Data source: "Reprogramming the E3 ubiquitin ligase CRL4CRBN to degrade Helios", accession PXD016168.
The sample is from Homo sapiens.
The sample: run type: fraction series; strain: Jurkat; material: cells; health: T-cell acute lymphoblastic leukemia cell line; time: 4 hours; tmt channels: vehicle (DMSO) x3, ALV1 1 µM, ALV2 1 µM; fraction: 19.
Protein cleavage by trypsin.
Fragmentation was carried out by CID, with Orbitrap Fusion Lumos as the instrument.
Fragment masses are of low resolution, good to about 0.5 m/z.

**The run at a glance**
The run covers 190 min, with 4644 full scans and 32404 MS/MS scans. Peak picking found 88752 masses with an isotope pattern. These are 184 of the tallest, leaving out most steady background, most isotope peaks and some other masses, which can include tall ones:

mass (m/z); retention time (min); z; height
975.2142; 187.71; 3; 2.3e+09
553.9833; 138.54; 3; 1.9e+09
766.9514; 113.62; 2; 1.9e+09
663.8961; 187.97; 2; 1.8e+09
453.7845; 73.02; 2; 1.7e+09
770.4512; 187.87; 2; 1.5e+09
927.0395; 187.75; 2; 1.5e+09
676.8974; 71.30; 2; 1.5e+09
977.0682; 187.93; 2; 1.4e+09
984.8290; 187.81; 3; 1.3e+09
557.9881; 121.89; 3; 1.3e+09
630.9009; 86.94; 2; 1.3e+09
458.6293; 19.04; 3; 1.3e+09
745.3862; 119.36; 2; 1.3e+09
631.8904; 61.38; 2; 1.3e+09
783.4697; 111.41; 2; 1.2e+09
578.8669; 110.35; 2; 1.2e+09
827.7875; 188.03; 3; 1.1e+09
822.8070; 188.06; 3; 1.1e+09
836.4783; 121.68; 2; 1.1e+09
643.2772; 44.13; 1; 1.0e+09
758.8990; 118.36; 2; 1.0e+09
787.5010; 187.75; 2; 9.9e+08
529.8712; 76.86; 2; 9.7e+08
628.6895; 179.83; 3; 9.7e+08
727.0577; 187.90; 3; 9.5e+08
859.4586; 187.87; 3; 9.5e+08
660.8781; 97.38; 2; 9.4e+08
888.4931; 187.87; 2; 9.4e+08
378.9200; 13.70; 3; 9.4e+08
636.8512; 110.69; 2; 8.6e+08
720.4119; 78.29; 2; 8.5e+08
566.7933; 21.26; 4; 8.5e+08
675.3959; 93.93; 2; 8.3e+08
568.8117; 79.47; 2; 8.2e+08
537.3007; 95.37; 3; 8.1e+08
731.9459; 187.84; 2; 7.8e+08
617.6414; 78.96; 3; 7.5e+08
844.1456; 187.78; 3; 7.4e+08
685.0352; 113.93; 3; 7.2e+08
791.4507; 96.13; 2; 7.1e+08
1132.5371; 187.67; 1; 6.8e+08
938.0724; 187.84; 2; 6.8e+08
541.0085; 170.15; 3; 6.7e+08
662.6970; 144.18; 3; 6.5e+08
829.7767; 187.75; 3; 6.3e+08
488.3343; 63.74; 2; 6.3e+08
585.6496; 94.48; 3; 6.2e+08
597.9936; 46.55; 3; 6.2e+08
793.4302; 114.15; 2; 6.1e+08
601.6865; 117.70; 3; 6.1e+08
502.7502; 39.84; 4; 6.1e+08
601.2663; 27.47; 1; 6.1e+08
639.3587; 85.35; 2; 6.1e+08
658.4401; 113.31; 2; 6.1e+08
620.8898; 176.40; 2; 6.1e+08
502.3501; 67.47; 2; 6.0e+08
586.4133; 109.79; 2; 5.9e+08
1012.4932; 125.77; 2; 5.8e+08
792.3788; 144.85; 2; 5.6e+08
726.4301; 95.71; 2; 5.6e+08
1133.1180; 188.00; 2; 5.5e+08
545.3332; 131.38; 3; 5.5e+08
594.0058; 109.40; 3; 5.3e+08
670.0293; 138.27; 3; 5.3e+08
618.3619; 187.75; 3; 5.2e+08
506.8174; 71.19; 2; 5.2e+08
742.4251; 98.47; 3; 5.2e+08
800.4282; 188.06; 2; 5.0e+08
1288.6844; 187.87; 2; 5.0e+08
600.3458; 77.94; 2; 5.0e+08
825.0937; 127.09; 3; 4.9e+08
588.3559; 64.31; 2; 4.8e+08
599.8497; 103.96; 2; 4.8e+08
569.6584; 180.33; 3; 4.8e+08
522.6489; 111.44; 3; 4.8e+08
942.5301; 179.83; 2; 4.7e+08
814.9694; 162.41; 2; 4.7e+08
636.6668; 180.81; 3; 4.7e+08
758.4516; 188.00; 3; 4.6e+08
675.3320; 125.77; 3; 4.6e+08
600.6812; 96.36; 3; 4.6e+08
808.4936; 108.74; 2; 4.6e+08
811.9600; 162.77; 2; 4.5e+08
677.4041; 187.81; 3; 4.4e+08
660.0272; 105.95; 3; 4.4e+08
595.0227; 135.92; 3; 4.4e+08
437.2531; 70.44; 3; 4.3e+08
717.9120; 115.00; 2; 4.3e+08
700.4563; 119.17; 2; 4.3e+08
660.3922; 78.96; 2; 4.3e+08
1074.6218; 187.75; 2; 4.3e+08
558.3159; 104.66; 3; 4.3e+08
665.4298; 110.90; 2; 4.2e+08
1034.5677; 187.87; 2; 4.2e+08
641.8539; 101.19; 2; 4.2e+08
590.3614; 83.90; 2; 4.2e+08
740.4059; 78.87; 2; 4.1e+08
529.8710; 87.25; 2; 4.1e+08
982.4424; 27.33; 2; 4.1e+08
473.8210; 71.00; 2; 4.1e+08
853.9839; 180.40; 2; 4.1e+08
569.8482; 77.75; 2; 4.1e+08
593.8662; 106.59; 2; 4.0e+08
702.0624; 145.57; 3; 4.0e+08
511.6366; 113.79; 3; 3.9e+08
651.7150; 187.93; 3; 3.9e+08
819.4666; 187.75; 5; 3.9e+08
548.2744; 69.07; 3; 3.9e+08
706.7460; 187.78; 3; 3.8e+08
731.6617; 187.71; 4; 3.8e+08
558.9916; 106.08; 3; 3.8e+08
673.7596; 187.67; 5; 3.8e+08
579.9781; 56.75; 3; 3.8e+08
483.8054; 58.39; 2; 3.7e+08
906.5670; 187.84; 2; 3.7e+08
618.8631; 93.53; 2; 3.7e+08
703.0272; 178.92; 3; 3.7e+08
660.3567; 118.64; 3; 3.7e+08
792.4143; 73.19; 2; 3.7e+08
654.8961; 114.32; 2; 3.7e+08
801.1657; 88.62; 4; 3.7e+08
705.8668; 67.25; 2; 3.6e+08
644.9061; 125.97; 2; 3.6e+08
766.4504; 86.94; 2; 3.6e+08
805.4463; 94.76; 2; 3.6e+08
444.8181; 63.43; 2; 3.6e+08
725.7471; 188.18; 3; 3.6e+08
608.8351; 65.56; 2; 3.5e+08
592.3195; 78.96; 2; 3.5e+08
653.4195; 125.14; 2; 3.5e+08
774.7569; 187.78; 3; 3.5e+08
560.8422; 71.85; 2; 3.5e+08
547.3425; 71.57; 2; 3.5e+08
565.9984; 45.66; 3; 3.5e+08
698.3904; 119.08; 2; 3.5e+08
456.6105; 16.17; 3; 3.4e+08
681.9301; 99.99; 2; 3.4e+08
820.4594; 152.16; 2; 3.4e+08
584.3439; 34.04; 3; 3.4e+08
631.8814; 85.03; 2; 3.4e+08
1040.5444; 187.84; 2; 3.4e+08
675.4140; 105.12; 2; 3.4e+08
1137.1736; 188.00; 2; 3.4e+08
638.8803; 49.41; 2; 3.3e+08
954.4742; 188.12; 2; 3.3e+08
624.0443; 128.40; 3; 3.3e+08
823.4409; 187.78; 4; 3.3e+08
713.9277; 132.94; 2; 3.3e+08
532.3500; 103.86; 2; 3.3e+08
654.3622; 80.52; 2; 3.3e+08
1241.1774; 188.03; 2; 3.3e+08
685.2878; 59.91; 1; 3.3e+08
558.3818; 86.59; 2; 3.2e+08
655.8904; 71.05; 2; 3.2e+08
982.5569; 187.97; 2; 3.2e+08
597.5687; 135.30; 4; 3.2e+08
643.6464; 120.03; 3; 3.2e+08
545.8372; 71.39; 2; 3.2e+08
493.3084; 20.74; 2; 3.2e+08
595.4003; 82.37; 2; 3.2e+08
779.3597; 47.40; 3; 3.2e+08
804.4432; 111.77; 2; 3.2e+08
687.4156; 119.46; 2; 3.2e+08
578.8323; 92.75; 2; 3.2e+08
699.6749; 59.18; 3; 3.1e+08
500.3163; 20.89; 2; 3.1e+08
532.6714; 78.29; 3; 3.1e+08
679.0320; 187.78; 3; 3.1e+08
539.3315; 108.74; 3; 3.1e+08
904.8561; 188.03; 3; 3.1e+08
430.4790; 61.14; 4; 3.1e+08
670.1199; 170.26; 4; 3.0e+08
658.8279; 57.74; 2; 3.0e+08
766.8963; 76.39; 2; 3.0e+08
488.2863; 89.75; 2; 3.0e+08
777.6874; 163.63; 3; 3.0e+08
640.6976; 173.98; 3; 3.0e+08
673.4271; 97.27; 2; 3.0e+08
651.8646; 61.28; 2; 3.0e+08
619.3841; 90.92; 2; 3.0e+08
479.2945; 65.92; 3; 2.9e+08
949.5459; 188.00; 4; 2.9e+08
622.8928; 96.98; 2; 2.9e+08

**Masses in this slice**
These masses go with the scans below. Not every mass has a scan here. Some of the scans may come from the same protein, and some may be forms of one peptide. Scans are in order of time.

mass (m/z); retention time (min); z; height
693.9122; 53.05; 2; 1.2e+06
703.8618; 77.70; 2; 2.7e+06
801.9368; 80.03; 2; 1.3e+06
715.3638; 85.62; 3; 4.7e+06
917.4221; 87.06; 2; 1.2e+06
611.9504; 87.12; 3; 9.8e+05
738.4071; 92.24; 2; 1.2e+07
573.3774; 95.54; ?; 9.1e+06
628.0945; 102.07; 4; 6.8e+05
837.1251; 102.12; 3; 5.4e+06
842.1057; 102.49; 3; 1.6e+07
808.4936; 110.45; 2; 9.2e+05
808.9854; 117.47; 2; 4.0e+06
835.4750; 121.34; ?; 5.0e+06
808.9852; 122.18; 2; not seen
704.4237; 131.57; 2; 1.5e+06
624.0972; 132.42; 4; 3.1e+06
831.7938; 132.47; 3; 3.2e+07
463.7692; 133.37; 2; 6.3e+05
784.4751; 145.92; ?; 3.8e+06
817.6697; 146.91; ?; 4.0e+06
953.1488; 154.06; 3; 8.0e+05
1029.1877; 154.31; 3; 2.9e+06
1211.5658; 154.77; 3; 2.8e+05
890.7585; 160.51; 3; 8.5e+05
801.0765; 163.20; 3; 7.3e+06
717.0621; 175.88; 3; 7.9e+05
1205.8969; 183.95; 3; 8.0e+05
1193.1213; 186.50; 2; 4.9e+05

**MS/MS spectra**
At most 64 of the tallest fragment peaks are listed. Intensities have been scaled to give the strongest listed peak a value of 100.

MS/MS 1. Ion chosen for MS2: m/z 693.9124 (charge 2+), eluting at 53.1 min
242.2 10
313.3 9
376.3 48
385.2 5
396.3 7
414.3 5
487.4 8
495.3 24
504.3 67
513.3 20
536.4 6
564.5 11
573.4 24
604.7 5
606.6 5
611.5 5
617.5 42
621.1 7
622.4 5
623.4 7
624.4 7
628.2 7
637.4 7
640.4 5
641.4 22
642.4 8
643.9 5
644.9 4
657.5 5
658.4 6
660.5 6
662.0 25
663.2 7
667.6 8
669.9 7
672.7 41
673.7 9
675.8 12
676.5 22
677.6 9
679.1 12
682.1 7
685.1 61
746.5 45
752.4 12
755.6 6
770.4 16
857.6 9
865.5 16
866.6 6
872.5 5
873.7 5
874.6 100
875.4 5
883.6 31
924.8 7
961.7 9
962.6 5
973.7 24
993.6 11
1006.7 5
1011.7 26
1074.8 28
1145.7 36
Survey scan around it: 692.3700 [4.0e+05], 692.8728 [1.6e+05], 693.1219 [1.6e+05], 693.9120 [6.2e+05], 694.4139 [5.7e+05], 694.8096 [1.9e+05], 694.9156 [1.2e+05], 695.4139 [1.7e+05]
Peptide call: LQATVQELQK(tmt)
Estimated confidence: confident
Source protein: Coronin-1A (CORO1A, P31146)
Fragment ions:
242.2: b2
313.3: b3
376.3: y1
396.3: b4-H2O
414.3: b4
487.4: y2-NH3 or y6(2+)
495.3: b5-H2O
504.3: y2
513.3: b5
564.5: y8-H2O(2+)
573.4: y8(2+)
617.5: y3
623.4: b6-H2O
624.4: b6-NH3
637.4: y9(2+)
641.4: b6
642.4: b6 iso1
685.1: prec-H2O(2+)
746.5: y4
752.4: b7-H2O
770.4: b7
857.6: y5-NH3
865.5: b8-H2O
874.6: y5
875.4: y5 iso1
883.6: b8
973.7: y6
993.6: b9-H2O
1011.7: b9
1074.8: y7
1145.7: y8

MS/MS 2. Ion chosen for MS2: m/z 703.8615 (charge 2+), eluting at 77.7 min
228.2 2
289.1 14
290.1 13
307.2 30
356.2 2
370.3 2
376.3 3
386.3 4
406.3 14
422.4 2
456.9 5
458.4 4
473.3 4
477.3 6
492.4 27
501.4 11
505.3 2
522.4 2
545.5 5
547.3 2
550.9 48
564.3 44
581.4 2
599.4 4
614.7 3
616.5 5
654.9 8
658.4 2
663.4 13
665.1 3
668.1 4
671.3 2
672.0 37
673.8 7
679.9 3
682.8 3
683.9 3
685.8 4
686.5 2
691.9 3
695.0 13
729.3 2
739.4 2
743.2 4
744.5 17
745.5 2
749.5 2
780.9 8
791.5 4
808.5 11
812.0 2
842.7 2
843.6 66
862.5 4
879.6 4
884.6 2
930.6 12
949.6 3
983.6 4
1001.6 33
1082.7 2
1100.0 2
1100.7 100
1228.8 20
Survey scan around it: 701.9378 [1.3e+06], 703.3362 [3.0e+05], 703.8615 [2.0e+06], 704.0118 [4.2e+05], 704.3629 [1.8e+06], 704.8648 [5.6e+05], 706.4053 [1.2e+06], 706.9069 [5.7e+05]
Peptide call: (tmt)-DLSAGAVSAVQC(cam)
Estimated confidence: confident
Source protein: Isoaspartyl peptidase/L-asparaginase (ASRGL1, Q7L266)
Fragment ions:
289.1: y2-H2O
307.2: y2
406.3: y3
458.4: b2
477.3: y4
545.5: b3
564.3: y5
599.4: b4-NH3
616.5: b4
663.4: y6
695.0: prec-H2O(2+)
744.5: b6
745.5: b6 iso1
791.5: y8
843.6: b7
862.5: y9
930.6: b8
949.6: y10
983.6: b9-H2O
1001.6: b9
1082.7: b10-H2O
1100.7: b10
1228.8: b11

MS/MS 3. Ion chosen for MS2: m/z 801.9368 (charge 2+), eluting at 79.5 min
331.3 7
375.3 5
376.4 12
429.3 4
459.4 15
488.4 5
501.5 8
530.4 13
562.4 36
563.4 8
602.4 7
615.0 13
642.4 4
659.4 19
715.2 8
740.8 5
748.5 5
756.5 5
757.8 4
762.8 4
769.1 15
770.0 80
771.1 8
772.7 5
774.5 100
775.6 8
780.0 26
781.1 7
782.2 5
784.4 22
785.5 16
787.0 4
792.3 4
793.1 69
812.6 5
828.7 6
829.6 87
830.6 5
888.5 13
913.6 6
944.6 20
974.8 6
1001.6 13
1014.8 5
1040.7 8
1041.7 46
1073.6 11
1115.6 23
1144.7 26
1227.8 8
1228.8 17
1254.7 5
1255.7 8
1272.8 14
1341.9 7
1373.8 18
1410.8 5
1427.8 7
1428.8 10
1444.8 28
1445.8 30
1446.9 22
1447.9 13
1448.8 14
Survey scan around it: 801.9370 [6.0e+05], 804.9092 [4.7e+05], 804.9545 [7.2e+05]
Peptide call: (tmt)-TQAEDNLNILSR
Estimated confidence: confident
Source protein: Centrosomal protein CEP57L1 (CEP57L1, Q8IYX8)
Fragment ions:
331.3: b1
375.3: y3
459.4: b2
488.4: y4
530.4: b3
602.4: y5
642.4: b4-NH3
659.4: b4
756.5: b5-H2O
774.5: b5
775.6: b5 iso1
793.1: prec-H2O(2+)
812.6: y7-NH3
829.6: y7
830.6: y7 iso1
888.5: b6
944.6: y8
1001.6: b7
1073.6: y9
1115.6: b8
1144.7: y10
1228.8: b9
1254.7: y11-H2O
1255.7: y11-NH3
1272.8: y11
1341.9: b10
1410.8: b11-H2O
1428.8: b11

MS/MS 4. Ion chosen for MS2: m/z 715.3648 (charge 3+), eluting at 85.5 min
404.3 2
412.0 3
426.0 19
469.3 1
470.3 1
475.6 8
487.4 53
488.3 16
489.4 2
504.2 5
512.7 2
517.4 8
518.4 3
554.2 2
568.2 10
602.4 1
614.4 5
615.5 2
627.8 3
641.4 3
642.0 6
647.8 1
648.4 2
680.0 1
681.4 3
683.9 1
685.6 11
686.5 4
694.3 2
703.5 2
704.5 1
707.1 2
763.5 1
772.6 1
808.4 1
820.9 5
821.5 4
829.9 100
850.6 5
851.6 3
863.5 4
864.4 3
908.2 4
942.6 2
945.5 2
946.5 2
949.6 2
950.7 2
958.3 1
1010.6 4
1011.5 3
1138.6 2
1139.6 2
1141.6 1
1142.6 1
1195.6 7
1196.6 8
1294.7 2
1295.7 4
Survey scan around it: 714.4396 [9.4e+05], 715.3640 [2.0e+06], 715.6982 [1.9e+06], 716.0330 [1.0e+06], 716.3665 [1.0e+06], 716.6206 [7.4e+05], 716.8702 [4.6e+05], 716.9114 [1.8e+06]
Peptide call: (tmt)-SSLPVHVGQFC(cam)TDPGASR
Estimated confidence: confident
Source protein: T-lymphocyte surface antigen Ly-9 (LY9, Q9HBG7)
Fragment ions:
426.0: b6(2+)
475.6: b7(2+)
487.4: y5
488.3: y5 iso1
517.4: b3
518.4: b3 iso1
568.2: b9(2+)
614.4: b4
615.5: b4 iso1
641.4: b10(2+)
685.6: a5
850.6: b6
851.6: b6 iso1
863.5: y8
949.6: b7
1010.6: y9
1011.5: y9 iso1
1138.6: y10
1195.6: y11
1294.7: y12

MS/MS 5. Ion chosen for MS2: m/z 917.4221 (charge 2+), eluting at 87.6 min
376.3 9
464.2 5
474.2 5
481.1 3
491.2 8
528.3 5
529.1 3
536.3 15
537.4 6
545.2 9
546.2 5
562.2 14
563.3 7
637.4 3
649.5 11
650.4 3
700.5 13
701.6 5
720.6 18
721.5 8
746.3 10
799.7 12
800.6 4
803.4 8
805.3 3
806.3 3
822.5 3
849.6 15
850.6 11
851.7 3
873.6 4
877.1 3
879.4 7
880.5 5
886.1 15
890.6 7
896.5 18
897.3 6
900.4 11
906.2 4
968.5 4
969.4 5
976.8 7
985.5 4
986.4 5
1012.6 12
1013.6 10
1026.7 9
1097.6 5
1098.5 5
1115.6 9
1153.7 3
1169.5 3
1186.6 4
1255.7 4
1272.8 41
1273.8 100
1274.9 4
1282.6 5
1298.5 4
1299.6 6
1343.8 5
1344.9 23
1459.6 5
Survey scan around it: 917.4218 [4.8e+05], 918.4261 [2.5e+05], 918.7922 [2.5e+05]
Peptide call: DNNM(ox)APYYEALC(cam)K(tmt)
Estimated confidence: confident
Source protein: 26S proteasome non-ATPase regulatory subunit 6 (PSMD6, Q15008)
Fragment ions:
376.3: y1
474.2: b4-NH3
491.2: b4
536.3: y2
537.4: y2 iso1
545.2: b5-NH3
562.2: b5
563.3: b5 iso1
649.5: y3
650.4: y3 iso1
720.6: y4
721.5: y4 iso1
805.3: b7-NH3
822.5: b7
849.6: y5
968.5: b8-NH3
985.5: b8
1012.6: y6
1097.6: b9-NH3
1255.7: y8-NH3
1272.8: y8
1298.5: b11
1343.8: y9

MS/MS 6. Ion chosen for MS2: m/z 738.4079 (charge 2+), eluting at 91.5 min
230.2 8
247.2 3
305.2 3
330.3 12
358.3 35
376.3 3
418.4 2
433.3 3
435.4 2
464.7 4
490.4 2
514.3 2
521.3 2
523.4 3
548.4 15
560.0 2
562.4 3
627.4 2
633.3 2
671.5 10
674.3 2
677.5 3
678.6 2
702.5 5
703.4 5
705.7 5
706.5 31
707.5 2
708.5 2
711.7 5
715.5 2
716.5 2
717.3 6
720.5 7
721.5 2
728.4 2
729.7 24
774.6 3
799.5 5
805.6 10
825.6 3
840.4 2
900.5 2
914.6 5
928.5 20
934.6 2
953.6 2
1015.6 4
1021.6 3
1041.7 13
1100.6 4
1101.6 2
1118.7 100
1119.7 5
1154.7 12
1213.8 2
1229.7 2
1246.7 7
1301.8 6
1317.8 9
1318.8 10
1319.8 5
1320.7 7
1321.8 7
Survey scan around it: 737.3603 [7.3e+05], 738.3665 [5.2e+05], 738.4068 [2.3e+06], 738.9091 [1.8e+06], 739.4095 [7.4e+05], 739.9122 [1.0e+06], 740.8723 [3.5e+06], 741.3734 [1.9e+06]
Peptide call: (tmt)-QPSEQELLFR
Estimated confidence: confident
Source protein: Histone deacetylase 4 (HDAC4, P56524)
Fragment ions:
305.2: y2-NH3
330.3: a1
358.3: b1
435.4: y3
548.4: y4
671.5: b4
677.5: y5
678.6: y5 iso1
729.7: prec-H2O(2+)
799.5: b5
805.6: y6
928.5: b6
1021.6: y8
1041.7: b7
1100.6: y9-H2O
1118.7: y9
1119.7: y9 iso1
1154.7: b8
1301.8: b9

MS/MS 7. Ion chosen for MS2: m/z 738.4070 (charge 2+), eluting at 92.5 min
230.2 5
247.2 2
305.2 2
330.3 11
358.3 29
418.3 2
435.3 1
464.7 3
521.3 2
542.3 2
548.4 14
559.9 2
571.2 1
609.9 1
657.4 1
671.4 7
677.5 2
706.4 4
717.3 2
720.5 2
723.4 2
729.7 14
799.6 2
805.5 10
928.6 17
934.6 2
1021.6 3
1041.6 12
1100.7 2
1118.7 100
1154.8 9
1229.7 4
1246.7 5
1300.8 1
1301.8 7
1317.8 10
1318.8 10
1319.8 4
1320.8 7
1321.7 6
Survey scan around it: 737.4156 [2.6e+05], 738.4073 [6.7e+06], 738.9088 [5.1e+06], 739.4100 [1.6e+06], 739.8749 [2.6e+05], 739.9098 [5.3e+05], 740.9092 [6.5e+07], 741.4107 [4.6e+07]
The same precursor as scan 6. The peaks in common include scan 6's b8, b9, y3, y4, y5, y6, y8 and y9.
Peptide call: (tmt)-QPSEQELLFR
Estimated confidence: confident
Source protein: Histone deacetylase 4 (HDAC4, P56524)
Fragment ions:
305.2: y2-NH3
330.3: a1
358.3: b1
418.3: y3-NH3
435.3: y3
542.3: b3
548.4: y4
671.4: b4
677.5: y5
729.7: prec-H2O(2+)
799.6: b5
805.5: y6
928.6: b6
1021.6: y8
1041.6: b7
1100.7: y9-H2O
1118.7: y9
1154.8: b8
1301.8: b9

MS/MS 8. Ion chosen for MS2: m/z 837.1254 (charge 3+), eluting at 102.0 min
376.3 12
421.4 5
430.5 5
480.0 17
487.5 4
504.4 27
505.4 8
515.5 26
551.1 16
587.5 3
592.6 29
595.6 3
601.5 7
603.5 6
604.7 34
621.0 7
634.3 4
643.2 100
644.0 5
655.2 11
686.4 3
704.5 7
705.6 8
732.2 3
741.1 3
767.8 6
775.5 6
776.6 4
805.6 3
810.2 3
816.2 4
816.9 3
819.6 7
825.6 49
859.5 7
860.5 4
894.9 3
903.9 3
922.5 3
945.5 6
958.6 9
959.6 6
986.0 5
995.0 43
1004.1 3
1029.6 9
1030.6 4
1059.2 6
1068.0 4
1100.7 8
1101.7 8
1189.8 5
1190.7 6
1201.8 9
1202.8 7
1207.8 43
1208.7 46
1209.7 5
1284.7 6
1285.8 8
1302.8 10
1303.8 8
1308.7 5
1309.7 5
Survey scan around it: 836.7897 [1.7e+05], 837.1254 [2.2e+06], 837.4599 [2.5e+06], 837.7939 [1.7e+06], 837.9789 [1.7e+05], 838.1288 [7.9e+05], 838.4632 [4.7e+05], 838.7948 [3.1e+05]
Peptide call: (tmt)-VASVDSAVAATTPTSM(ox)ATVQK(tmt)
Estimated confidence: confident
Source protein: Protein CUSTOS (CUSTOS, Q96C57)
Fragment ions:
376.3: y1
480.0: b8(2+)
504.4: y2
505.4: y2 iso1
515.5: b9(2+)
551.1: b10(2+)
592.6: b11-H2O(2+)
601.5: b11(2+)
603.5: y3
604.7: y9(2+)
643.2: b12-H2O(2+)
655.2: y10(2+)
704.5: y4
705.6: y11(2+)
741.1: y12(2+)
775.5: y5
859.5: b7
860.5: b7 iso1
922.5: y6
958.6: b8
959.6: b8 iso1
1029.6: b9
1030.6: b9 iso1
1100.7: b10
1189.8: y9-H2O
1190.7: y9-NH3
1201.8: b11
1202.8: b11 iso1
1207.8: y9
1302.8: b12
1303.8: b12 iso1
1308.7: y10

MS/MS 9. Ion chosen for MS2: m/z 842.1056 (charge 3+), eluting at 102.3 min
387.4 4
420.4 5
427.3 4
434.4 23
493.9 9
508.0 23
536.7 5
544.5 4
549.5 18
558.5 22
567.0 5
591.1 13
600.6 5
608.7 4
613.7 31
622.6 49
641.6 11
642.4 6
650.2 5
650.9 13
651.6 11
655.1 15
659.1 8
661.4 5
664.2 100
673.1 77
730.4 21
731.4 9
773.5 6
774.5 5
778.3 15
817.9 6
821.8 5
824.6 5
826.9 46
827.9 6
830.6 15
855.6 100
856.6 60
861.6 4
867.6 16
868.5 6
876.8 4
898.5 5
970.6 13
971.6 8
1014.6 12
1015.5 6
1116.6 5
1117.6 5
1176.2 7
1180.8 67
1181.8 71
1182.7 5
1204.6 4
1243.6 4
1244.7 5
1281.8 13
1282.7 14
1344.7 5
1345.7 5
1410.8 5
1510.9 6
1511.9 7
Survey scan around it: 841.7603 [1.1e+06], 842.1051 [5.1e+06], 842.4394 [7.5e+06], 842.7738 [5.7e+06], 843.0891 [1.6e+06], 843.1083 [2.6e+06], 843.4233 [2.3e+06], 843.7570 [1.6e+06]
Peptide call: (tmt)-GEQADHFTQTPLDPGSQVLVR
Estimated confidence: confident
Source protein: Alanyl-tRNA editing protein Aarsd1 (AARSD1, Q9BTE6)
Fragment ions:
387.4: y3
434.4: b6(2+)
508.0: b7(2+)
544.5: b3
549.5: b8-H2O(2+)
558.5: b8(2+)
591.1: y11(2+)
622.6: b9(2+)
641.6: y12(2+)
664.2: b10-H2O(2+)
673.1: b10(2+)
730.4: b5
731.4: b5 iso1
778.3: b12(2+)
855.6: y8
856.6: y8 iso1
867.6: b6
868.5: b6 iso1
970.6: y9
971.6: y9 iso1
1014.6: b7
1015.5: b7 iso1
1180.8: y11
1243.6: b9
1281.8: y12
1344.7: b10
1345.7: b10 iso1
1510.9: y14

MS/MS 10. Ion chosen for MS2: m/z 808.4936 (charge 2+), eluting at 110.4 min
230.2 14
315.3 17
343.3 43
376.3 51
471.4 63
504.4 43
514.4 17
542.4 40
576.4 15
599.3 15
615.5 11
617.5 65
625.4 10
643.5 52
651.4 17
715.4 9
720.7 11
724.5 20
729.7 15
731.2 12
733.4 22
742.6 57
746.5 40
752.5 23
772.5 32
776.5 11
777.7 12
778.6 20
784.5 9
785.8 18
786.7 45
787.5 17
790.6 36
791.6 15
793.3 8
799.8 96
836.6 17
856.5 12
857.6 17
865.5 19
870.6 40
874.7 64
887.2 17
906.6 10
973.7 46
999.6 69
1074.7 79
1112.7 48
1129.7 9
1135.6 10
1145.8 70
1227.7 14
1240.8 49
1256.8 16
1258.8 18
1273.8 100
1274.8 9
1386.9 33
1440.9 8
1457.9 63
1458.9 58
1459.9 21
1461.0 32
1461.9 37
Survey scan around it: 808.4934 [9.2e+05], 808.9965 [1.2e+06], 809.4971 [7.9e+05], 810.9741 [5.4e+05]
Against scan 1, this peptide measures about 229.16 Da heavier. The peaks in common include scan 1's y1, y2, y3, y4, y5, y6, y7 and y8. Shifted by that mass: that scan's b2 to 471.4, b3 to 542.4, b4 to 643.5, b5 to 742.6, b6 to 870.6.
Peptide call: (tmt)-LQATVQELQK(tmt)
Estimated confidence: confident
Source protein: Coronin-1A (CORO1A, P31146)
Fragment ions:
315.3: a1
343.3: b1
376.3: y1
471.4: b2
504.4: y2
514.4: a3
542.4: b3
615.5: a4
617.5: y3
625.4: b4-H2O
643.5: b4
724.5: b5-H2O
742.6: b5
746.5: y4
799.8: prec-H2O(2+)
856.5: y5-H2O
857.6: y5-NH3
870.6: b6
874.7: y5
973.7: y6
999.6: b7
1074.7: y7
1112.7: b8
1145.8: y8
1240.8: b9
1256.8: y9-NH3
1273.8: y9
1274.8: y9 iso1

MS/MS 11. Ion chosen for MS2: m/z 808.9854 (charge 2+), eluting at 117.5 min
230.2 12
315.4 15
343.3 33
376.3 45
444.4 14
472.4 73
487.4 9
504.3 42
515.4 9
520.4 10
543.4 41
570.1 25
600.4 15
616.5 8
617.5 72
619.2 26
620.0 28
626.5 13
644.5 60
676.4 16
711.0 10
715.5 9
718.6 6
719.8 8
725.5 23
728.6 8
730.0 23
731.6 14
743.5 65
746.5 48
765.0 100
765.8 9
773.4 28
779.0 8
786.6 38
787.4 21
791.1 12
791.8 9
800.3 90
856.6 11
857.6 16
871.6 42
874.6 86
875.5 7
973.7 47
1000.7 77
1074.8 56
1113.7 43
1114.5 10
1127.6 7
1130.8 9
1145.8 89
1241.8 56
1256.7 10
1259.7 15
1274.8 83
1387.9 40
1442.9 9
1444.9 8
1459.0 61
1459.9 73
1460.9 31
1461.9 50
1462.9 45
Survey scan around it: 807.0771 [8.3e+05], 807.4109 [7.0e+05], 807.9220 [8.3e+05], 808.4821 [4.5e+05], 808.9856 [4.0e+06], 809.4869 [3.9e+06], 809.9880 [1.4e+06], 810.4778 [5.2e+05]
Relative to scan 10, this peptide measures about 0.98 Da heavier. The peaks in common include scan 10's y1, y2, y3, y4, y5, y6, y7 and y8.
Peptide call: (tmt)-LQ(deam)ATVQELQK(tmt)
Estimated confidence: confident
Source protein: Coronin-1A (CORO1A, P31146)
Fragment ions:
315.4: a1
343.3: b1
376.3: y1
444.4: a2
472.4: b2
487.4: y2-NH3 or y6(2+)
504.3: y2
515.4: a3
543.4: b3
600.4: y3-NH3
616.5: a4
617.5: y3
626.5: b4-H2O
644.5: b4
715.5: a5
725.5: b5-H2O
728.6: y4-H2O
743.5: b5
746.5: y4
800.3: prec-H2O(2+)
856.6: y5-H2O
857.6: y5-NH3
871.6: b6
874.6: y5
875.5: y5 iso1
973.7: y6
1000.7: b7
1074.8: y7
1113.7: b8
1127.6: y8-H2O
1145.8: y8
1241.8: b9
1256.7: y9-H2O
1274.8: y9

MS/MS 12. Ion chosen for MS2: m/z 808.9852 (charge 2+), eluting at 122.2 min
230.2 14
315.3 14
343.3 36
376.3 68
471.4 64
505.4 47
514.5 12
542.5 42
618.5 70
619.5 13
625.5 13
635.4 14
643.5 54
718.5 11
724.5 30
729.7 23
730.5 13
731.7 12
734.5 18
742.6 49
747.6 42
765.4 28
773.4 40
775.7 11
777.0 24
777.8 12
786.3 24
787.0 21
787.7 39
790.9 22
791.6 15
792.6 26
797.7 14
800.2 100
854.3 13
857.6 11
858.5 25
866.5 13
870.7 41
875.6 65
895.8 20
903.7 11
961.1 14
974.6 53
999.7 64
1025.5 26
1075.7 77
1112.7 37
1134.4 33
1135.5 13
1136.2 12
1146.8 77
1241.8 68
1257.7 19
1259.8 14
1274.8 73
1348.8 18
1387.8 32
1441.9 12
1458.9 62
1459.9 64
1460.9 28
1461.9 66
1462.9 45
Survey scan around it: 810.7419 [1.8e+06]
Same precursor as scan 11, but 5 min later. A modification may sit on another residue here, which would move the fragments between the two sites. Shared peaks include that scan's b1, b9, y1 and y9.
Peptide call: (tmt)-LQATVQELQ(deam)K(tmt)
Estimated confidence: confident
Source protein: Coronin-1A (CORO1A, P31146)
Fragment ions:
315.3: a1
343.3: b1
376.3: y1
471.4: b2
505.4: y2
514.5: a3
542.5: b3
618.5: y3
619.5: y3 iso1
625.5: b4-H2O
643.5: b4
724.5: b5-H2O
742.6: b5
747.6: y4
800.2: prec-H2O(2+)
857.6: y5-H2O
858.5: y5-NH3
870.7: b6
875.6: y5
974.6: y6
999.7: b7
1075.7: y7
1112.7: b8
1146.8: y8
1241.8: b9
1257.7: y9-NH3
1274.8: y9

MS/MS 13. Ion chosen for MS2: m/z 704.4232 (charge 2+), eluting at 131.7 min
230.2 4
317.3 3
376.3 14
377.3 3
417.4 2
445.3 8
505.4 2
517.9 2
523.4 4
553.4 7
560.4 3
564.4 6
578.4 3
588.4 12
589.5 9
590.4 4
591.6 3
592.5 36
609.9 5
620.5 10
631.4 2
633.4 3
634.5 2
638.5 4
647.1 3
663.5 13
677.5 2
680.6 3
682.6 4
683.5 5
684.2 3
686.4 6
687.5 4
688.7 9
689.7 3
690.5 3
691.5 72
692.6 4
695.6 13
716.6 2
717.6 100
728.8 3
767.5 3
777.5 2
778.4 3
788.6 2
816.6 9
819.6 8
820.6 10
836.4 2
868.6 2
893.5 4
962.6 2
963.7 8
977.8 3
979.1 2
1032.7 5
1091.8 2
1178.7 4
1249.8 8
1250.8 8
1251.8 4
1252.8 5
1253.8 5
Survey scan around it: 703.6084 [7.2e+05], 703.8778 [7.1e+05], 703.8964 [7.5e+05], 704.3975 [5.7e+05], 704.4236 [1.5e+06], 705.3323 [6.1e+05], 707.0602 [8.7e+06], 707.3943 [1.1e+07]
Peptide call: (tmt)-SQFVPPFK(tmt)
Estimated confidence: confident
Source protein: Nuclear protein MDM1 (MDM1, Q8TC05)
Fragment ions:
317.3: b1
376.3: y1
377.3: y1 iso1
417.4: a2
445.3: b2
505.4: y2-H2O
523.4: y2
564.4: a3
592.5: b3
620.5: y3
663.5: a4
691.5: b4
692.6: b4 iso1
695.6: prec-H2O(2+)
717.6: y4
788.6: b5
816.6: y5
868.6: b6-NH3
963.7: y6
1032.7: b7
1091.8: y7

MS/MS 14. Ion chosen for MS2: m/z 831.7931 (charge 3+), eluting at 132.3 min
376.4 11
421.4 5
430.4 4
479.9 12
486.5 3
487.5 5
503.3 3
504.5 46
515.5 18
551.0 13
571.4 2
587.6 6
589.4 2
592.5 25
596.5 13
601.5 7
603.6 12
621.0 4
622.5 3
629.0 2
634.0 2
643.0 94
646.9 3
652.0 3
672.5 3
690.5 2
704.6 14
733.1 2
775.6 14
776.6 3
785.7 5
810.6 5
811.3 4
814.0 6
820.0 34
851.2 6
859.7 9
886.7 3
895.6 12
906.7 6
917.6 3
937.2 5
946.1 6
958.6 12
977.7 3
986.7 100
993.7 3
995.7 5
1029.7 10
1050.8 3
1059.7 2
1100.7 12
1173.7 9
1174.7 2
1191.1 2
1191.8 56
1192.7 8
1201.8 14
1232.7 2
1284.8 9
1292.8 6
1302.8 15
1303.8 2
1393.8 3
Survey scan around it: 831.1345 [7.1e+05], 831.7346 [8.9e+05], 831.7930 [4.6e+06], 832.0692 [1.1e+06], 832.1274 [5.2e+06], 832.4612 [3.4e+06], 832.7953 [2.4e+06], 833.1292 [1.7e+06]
Compared with scan 8, the neutral mass is about 16.00 Da lighter. The peaks in common include that scan's b11, b11(2+), b12, y1, y2, y3, y4 and y5. Shifted by that mass, divided by the ion's charge: scan 8's y6 to 906.7, y9 to 1191.8, y9(2+) to 596.5, y10 to 1292.8, y10(2+) to 646.9.
Peptide call: (tmt)-VASVDSAVAATTPTSMATVQK(tmt)
Estimated confidence: confident
Source protein: Protein CUSTOS (CUSTOS, Q96C57)
Fragment ions:
376.4: y1
479.9: b8(2+)
486.5: y2-H2O
504.5: y2
515.5: b9(2+)
551.0: b10(2+)
592.5: b11-H2O(2+)
596.5: y9(2+)
601.5: b11(2+)
603.6: y3
643.0: b12-H2O(2+)
646.9: y10(2+)
652.0: b12(2+)
704.6: y4
733.1: y12(2+)
775.6: y5
776.6: y5 iso1
785.7: b15-H2O(2+)
851.2: b16-H2O(2+)
859.7: b7
886.7: b17-H2O(2+)
895.6: b17(2+)
906.7: y6
937.2: b18-H2O(2+)
958.6: b8
986.7: b19-H2O(2+)
993.7: y7
1029.7: b9
1050.8: b20-H2O(2+)
1059.7: b20(2+)
1100.7: b10
1173.7: y9-H2O
1191.8: y9
1192.7: y9 iso1
1201.8: b11
1284.8: b12-H2O
1292.8: y10
1302.8: b12
1303.8: b12 iso1
1393.8: y11

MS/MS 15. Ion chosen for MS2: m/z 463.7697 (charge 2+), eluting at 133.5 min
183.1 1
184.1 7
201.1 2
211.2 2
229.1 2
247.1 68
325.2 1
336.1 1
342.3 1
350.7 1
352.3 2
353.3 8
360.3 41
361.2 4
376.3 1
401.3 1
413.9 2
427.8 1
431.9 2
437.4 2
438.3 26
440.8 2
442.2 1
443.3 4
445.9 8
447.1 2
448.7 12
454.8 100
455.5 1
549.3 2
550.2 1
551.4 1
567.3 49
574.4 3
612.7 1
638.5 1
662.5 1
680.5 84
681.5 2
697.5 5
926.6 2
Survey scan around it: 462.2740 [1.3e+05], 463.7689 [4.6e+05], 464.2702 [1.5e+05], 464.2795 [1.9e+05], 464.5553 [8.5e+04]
Peptide call: none found

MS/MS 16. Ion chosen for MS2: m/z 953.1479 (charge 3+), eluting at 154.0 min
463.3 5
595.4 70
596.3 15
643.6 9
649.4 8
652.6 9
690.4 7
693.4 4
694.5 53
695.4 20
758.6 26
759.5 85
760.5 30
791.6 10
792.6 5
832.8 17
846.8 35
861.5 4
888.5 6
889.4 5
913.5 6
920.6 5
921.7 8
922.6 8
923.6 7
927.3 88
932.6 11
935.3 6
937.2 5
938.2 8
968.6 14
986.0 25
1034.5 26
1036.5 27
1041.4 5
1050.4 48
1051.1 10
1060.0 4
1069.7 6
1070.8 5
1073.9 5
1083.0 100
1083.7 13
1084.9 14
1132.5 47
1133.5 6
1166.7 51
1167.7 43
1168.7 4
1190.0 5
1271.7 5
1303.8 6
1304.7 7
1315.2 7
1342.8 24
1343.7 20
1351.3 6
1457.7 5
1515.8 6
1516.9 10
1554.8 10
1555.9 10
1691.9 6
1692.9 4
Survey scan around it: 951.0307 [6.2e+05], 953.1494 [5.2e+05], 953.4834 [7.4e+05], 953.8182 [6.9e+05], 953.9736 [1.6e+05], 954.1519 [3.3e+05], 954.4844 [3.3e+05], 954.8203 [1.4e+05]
Peptide call: (tmt)-SYDVPPPPMEPDHPFYS(-h2o)NISK(tmt)
Estimated confidence: probable
Source protein: Phosphoglycerate mutase 1 (PGAM1, P18669) (or a close relative)
Fragment ions:
463.3: y2
595.4: b3
596.3: b3 iso1
652.6: y9(2+)
694.5: b4
695.4: b4 iso1
758.6: y11(2+)
759.5: y5
760.5: y5 iso1
791.6: b5
792.6: b5 iso1
846.8: b13(2+)
922.6: y6
937.2: y14(2+)
968.6: b15(2+)
986.0: y15(2+)
1050.4: b16(2+)
1069.7: y7
1083.0: y17(2+)
1084.9: b17(2+)
1132.5: y18(2+)
1166.7: y8
1167.7: y8 iso1
1303.8: y9
1342.8: b10
1343.7: b10 iso1
1515.8: y11
1554.8: b12
1555.9: b12 iso1
1691.9: b13
1692.9: b13 iso1

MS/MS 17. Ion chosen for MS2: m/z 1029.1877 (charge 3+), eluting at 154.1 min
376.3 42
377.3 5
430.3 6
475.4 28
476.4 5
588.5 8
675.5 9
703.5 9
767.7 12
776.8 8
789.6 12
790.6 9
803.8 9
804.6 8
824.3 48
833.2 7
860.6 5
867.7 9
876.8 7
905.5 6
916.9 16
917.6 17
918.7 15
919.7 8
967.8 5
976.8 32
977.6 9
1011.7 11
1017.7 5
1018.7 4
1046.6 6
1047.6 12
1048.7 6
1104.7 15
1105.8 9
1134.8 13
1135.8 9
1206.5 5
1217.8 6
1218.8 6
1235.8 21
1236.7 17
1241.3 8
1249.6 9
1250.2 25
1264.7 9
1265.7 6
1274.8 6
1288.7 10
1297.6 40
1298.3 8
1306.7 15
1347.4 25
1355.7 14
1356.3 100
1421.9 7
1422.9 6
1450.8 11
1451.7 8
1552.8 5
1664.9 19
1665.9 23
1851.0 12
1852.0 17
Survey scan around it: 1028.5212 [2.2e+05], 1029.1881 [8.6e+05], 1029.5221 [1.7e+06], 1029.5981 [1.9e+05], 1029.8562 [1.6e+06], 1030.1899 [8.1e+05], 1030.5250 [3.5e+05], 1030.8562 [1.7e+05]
Peptide call: (tmt)-TVC(cam)ISDAGAC(cam)GETLSVTSEENSLVK(tmt)
Estimated confidence: confident
Source protein: Methyl-CpG-binding domain protein 4 (MBD4, O95243)
Fragment ions:
376.3: y1
377.3: y1 iso1
430.3: b2
475.4: y2
476.4: y2 iso1
588.5: y3
675.5: y4
703.5: b4
767.7: b13-H2O(2+) or y12(2+)
776.8: b13(2+)
789.6: y5
824.3: b14-H2O(2+)
833.2: b14(2+)
867.7: b15-H2O(2+)
876.8: b15(2+)
905.5: b6
918.7: y6
919.7: y6 iso1
976.8: b17(2+)
1046.6: y18-H2O(2+)
1047.6: y7
1048.7: y7 iso1
1104.7: b9
1105.8: b9 iso1
1134.8: y8
1135.8: y8 iso1
1206.5: b21(2+)
1217.8: y9-H2O
1235.8: y9
1249.6: b22(2+)
1264.7: b10
1265.7: b10 iso1
1355.7: b24(2+)
1421.9: y11
1422.9: y11 iso1
1450.8: b12
1451.7: b12 iso1
1664.9: b14
1665.9: b14 iso1
1851.0: b16

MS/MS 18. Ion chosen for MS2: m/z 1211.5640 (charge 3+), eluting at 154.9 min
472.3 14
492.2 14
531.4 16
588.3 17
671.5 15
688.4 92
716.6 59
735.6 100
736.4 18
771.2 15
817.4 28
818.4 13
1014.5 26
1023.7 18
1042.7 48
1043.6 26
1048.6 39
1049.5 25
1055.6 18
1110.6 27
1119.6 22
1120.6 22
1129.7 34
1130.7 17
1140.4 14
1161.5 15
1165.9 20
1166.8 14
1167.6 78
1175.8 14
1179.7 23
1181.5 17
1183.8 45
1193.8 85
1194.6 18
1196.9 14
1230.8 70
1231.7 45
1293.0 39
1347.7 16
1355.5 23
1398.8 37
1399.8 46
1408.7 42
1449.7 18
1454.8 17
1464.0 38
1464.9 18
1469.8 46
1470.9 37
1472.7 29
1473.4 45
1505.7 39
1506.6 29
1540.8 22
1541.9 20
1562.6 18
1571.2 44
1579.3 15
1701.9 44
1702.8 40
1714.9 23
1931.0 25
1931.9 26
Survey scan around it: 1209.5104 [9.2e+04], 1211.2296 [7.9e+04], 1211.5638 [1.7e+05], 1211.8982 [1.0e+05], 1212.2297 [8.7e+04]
Peptide call: (tmt)-SLTGM(ox)PPLSTPAAAC(cam)TEPVGEEAAC(cam)AEPVGTAED as its M+1 isotope
Estimated confidence: confident
Source protein: Protein CLEC16A (CLEC16A, Q2KHT3)
Fragment ions:
492.2: y5
531.4: b3
588.3: b4
688.4: y7
735.6: b5
736.4: b5 iso1
771.2: b14(2+)
817.4: y8
818.4: y8 iso1
1014.5: b18(2+)
1042.7: b8
1043.6: b8 iso1
1048.6: y10
1049.5: y10 iso1
1119.6: y11
1129.7: b9
1130.7: b9 iso1
1230.8: b10
1231.7: b10 iso1
1293.0: b24(2+)
1398.8: b12
1464.0: b27-H2O(2+)
1469.8: b13
1470.9: b13 iso1
1472.7: b27(2+)
1505.7: y15
1506.6: y15 iso1
1540.8: b14
1541.9: b14 iso1
1571.2: b29(2+)
1701.9: y17
1702.8: y17 iso1
1931.0: b17

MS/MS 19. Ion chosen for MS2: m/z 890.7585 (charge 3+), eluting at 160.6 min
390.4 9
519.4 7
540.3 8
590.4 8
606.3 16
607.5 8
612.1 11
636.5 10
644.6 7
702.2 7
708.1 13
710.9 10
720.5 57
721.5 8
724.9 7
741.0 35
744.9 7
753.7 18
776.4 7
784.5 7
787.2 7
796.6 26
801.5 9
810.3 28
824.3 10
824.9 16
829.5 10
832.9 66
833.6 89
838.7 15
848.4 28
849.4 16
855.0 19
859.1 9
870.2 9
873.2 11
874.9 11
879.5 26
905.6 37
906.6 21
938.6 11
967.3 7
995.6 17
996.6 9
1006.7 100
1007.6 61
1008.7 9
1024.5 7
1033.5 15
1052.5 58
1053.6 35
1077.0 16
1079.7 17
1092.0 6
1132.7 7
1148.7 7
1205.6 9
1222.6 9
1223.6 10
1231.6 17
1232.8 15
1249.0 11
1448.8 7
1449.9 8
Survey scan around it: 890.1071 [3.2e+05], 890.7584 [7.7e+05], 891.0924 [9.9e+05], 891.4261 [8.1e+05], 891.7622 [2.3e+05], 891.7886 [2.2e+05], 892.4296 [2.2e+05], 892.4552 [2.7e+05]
Peptide call: (tmt)-FVNWETPQGC(cam)GLGFQNSEQSR
Estimated confidence: confident
Source protein: Nucleolar protein 11 (NOL11, Q9H8H0)
Fragment ions:
390.4: y3
519.4: y4
590.4: b3
606.3: y5
607.5: y5 iso1
612.1: y11(2+)
720.5: y13(2+) or y6
724.9: b10(2+)
753.7: b11(2+)
776.4: b4
784.5: y14(2+)
810.3: b12(2+)
829.5: b13-H2O(2+)
832.9: y15(2+)
838.7: b13(2+)
848.4: y7
849.4: y7 iso1
905.6: b5
906.6: b5 iso1
995.6: y8
996.6: y8 iso1
1006.7: b6
1007.6: b6 iso1
1033.5: b16(2+)
1052.5: y9
1053.6: y9 iso1
1077.0: b17(2+)
1148.7: y10-NH3
1222.6: y11
1231.6: b8
1249.0: b20(2+)
1448.8: b10
1449.9: b10 iso1

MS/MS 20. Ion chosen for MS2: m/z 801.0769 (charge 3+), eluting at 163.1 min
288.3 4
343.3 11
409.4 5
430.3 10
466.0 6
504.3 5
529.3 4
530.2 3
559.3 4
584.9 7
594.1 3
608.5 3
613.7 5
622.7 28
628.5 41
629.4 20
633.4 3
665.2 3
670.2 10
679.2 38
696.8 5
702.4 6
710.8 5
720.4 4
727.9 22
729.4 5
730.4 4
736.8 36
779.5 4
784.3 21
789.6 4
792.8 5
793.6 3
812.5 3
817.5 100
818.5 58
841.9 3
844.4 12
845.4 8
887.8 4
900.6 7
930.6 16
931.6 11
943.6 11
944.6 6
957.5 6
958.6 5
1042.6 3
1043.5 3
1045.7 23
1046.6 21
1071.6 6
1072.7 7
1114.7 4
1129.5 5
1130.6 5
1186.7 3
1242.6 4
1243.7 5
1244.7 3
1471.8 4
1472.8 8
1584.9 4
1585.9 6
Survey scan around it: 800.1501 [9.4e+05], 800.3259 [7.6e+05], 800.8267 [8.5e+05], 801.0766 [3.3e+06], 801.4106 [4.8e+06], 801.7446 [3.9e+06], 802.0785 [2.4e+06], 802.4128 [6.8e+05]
Peptide call: (tmt)-LSPTPSMQDGLDLPSETDLR
Estimated confidence: confident
Source protein: Cyclin-L1 (CCNL1, Q9UK58)
Fragment ions:
288.3: y2
343.3: b1
409.4: y7(2+)
430.3: b2
504.3: y4
608.5: y11(2+)
622.7: b10(2+)
628.5: b4
629.4: b4 iso1
633.4: y5
670.2: b11-H2O(2+)
679.2: b11(2+)
702.4: y6-H2O
720.4: y6
727.9: b12-H2O(2+) or b12-NH3(2+)
736.8: b12(2+)
784.3: b13-H2O(2+)
812.5: b6
817.5: y7
818.5: y7 iso1
930.6: y8
931.6: y8 iso1
943.6: b7
944.6: b7 iso1
1045.7: y9
1071.6: b8
1186.7: b9
1243.7: b10
1244.7: b10 iso1
1471.8: b12
1584.9: b13

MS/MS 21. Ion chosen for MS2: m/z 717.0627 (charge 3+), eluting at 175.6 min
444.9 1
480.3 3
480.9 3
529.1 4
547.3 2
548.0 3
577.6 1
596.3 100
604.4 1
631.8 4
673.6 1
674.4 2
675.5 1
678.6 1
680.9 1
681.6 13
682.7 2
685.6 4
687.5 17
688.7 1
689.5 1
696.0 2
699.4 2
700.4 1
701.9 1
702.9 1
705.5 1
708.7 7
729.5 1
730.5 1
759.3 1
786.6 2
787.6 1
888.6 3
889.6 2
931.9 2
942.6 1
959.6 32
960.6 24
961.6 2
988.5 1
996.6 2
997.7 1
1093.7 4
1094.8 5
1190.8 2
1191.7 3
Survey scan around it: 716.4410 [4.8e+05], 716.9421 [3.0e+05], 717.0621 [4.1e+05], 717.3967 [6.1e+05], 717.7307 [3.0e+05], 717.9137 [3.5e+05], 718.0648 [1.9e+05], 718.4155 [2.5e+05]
Peptide call: (tmt)-LSEDVDAPPPLGGAELALR
Estimated confidence: probable
Source protein: E3 ubiquitin-protein ligase MGRN1 (MGRN1, O60291)
Fragment ions:
596.3: y12(2+)
888.6: b6
959.6: b7
960.6: b7 iso1
996.6: y10
1093.7: y11
1190.8: y12

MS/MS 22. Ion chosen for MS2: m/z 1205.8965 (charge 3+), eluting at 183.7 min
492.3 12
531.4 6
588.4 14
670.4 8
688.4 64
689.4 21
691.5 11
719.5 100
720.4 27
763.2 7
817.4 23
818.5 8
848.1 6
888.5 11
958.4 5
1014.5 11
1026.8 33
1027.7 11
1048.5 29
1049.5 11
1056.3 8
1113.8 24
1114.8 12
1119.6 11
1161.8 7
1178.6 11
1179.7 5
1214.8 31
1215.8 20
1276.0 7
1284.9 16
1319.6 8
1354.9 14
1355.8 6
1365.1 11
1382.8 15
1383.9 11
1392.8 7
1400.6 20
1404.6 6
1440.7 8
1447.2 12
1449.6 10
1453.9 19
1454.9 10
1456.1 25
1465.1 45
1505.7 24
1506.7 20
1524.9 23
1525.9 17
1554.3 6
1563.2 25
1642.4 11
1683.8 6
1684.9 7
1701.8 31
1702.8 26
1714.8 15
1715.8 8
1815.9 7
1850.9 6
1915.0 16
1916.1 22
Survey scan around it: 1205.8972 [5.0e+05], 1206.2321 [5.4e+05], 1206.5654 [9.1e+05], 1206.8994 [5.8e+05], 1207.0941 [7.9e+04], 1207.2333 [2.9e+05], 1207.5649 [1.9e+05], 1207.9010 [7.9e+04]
Peptide call: (tmt)-SLTGMPPLSTPAAAC(cam)TEPVGEEAAC(cam)AEPVGTAED
Estimated confidence: confident
Source protein: Protein CLEC16A (CLEC16A, Q2KHT3)
Fragment ions:
492.3: y5
531.4: b3
588.4: b4
670.4: y7-H2O
688.4: y7
689.4: y7 iso1
691.5: a5
719.5: b5
720.4: b5 iso1
763.2: b14(2+)
817.4: y8
818.5: y8 iso1
888.5: y9
958.4: b17(2+)
1026.8: b8
1027.7: b8 iso1
1048.5: y10
1049.5: y10 iso1
1056.3: b19(2+)
1113.8: b9
1114.8: b9 iso1
1119.6: y11
1214.8: b10
1215.8: b10 iso1
1284.9: b24(2+)
1319.6: y13
1365.1: b25(2+)
1382.8: b12
1383.9: b12 iso1
1453.9: b13
1454.9: b13 iso1
1465.1: b27(2+)
1505.7: y15
1506.7: y15 iso1
1524.9: b14
1525.9: b14 iso1
1683.8: y17-H2O
1684.9: b15
1701.8: y17
1702.8: y17 iso1
1915.0: b17
1916.1: b17 iso1

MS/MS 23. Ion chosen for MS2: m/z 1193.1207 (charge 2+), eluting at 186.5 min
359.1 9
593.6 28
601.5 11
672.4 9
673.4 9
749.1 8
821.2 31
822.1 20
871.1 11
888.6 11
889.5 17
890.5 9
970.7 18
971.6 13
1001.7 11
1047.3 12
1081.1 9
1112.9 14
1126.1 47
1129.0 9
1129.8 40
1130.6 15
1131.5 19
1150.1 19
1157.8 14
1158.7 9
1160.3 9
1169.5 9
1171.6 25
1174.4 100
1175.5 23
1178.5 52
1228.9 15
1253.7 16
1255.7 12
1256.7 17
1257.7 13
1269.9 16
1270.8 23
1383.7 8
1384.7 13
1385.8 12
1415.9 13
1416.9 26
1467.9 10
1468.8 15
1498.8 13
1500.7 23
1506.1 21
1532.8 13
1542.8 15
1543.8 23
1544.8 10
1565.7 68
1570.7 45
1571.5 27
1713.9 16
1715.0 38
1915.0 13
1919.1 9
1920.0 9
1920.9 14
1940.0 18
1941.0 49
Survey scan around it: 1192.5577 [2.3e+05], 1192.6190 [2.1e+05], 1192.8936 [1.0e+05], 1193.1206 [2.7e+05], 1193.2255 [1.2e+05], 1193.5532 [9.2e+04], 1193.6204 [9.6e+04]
Peptide call: (tmt)-DTPEGLQWVQLSAEEIPSR as its M+1 isotope
Estimated confidence: likely
Runners-up: (tmt)-DTPEGLQ(deam)WVQLSAEEIPSR, unlikely
The 1 Da shift has two readings: isotope or deamidation.
Source protein: Bromodomain adjacent to zinc finger domain protein 2A (BAZ2A, Q9UIF9)
Fragment ions, assuming the first:
359.1: y3
601.5: y5
672.4: b4
888.6: y8
1001.7: y9
1129.8: y10
1130.6: y10 iso1
1255.7: b9
1383.7: b10
1468.8: a11
1542.8: y13
1565.7: b12-H2O
1920.9: y17-H2O

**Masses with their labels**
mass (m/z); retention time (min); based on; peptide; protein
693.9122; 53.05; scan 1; LQATVQELQK(tmt); CORO1A
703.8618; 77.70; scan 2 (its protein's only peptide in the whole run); (tmt)-DLSAGAVSAVQC(cam); ASRGL1 (rests on one peptide)
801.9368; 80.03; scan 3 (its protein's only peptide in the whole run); (tmt)-TQAEDNLNILSR; CEP57L1 (rests on one peptide)
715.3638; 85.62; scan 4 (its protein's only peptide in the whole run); (tmt)-SSLPVHVGQFC(cam)TDPGASR; LY9 (rests on one peptide)
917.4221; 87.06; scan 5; DNNM(ox)APYYEALC(cam)K(tmt); PSMD6
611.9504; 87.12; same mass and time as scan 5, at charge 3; DNNM(ox)APYYEALC(cam)K(tmt); PSMD6
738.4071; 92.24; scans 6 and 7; (tmt)-QPSEQELLFR; HDAC4
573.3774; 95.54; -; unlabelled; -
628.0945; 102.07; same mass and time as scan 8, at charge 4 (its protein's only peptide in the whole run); (tmt)-VASVDSAVAATTPTSM(ox)ATVQK(tmt); CUSTOS (rests on one peptide)
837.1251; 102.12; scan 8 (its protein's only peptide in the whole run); (tmt)-VASVDSAVAATTPTSM(ox)ATVQK(tmt); CUSTOS (rests on one peptide)
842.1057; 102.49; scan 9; (tmt)-GEQADHFTQTPLDPGSQVLVR; AARSD1
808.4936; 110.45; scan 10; (tmt)-LQATVQELQK(tmt); CORO1A
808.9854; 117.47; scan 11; (tmt)-LQ(deam)ATVQELQK(tmt); CORO1A
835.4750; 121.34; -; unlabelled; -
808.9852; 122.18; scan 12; (tmt)-LQATVQELQ(deam)K(tmt); CORO1A
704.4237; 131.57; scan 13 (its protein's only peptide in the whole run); (tmt)-SQFVPPFK(tmt); MDM1 (rests on one peptide)
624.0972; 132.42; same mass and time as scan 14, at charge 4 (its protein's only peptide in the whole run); (tmt)-VASVDSAVAATTPTSMATVQK(tmt); CUSTOS (rests on one peptide)
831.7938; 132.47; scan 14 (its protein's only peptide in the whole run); (tmt)-VASVDSAVAATTPTSMATVQK(tmt); CUSTOS (rests on one peptide)
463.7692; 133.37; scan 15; unlabelled; -
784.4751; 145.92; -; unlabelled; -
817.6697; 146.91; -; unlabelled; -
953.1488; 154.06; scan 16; (tmt)-SYDVPPPPMEPDHPFYS(-h2o)NISK(tmt); PGAM1 (or a close relative)
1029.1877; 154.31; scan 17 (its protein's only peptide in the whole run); (tmt)-TVC(cam)ISDAGAC(cam)GETLSVTSEENSLVK(tmt); MBD4 (rests on one peptide)
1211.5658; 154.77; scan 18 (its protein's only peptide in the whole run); (tmt)-SLTGM(ox)PPLSTPAAAC(cam)TEPVGEEAAC(cam)AEPVGTAED as its M+1 isotope; CLEC16A (rests on one peptide)
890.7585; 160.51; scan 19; (tmt)-FVNWETPQGC(cam)GLGFQNSEQSR; NOL11
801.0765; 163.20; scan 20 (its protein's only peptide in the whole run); (tmt)-LSPTPSMQDGLDLPSETDLR; CCNL1 (rests on one peptide)
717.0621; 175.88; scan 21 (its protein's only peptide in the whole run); (tmt)-LSEDVDAPPPLGGAELALR; MGRN1 (rests on one peptide)
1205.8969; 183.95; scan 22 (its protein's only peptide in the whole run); (tmt)-SLTGMPPLSTPAAAC(cam)TEPVGEEAAC(cam)AEPVGTAED; CLEC16A (rests on one peptide)
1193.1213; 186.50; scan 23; (tmt)-DTPEGLQWVQLSAEEIPSR as its M+1 isotope (uncertain); BAZ2A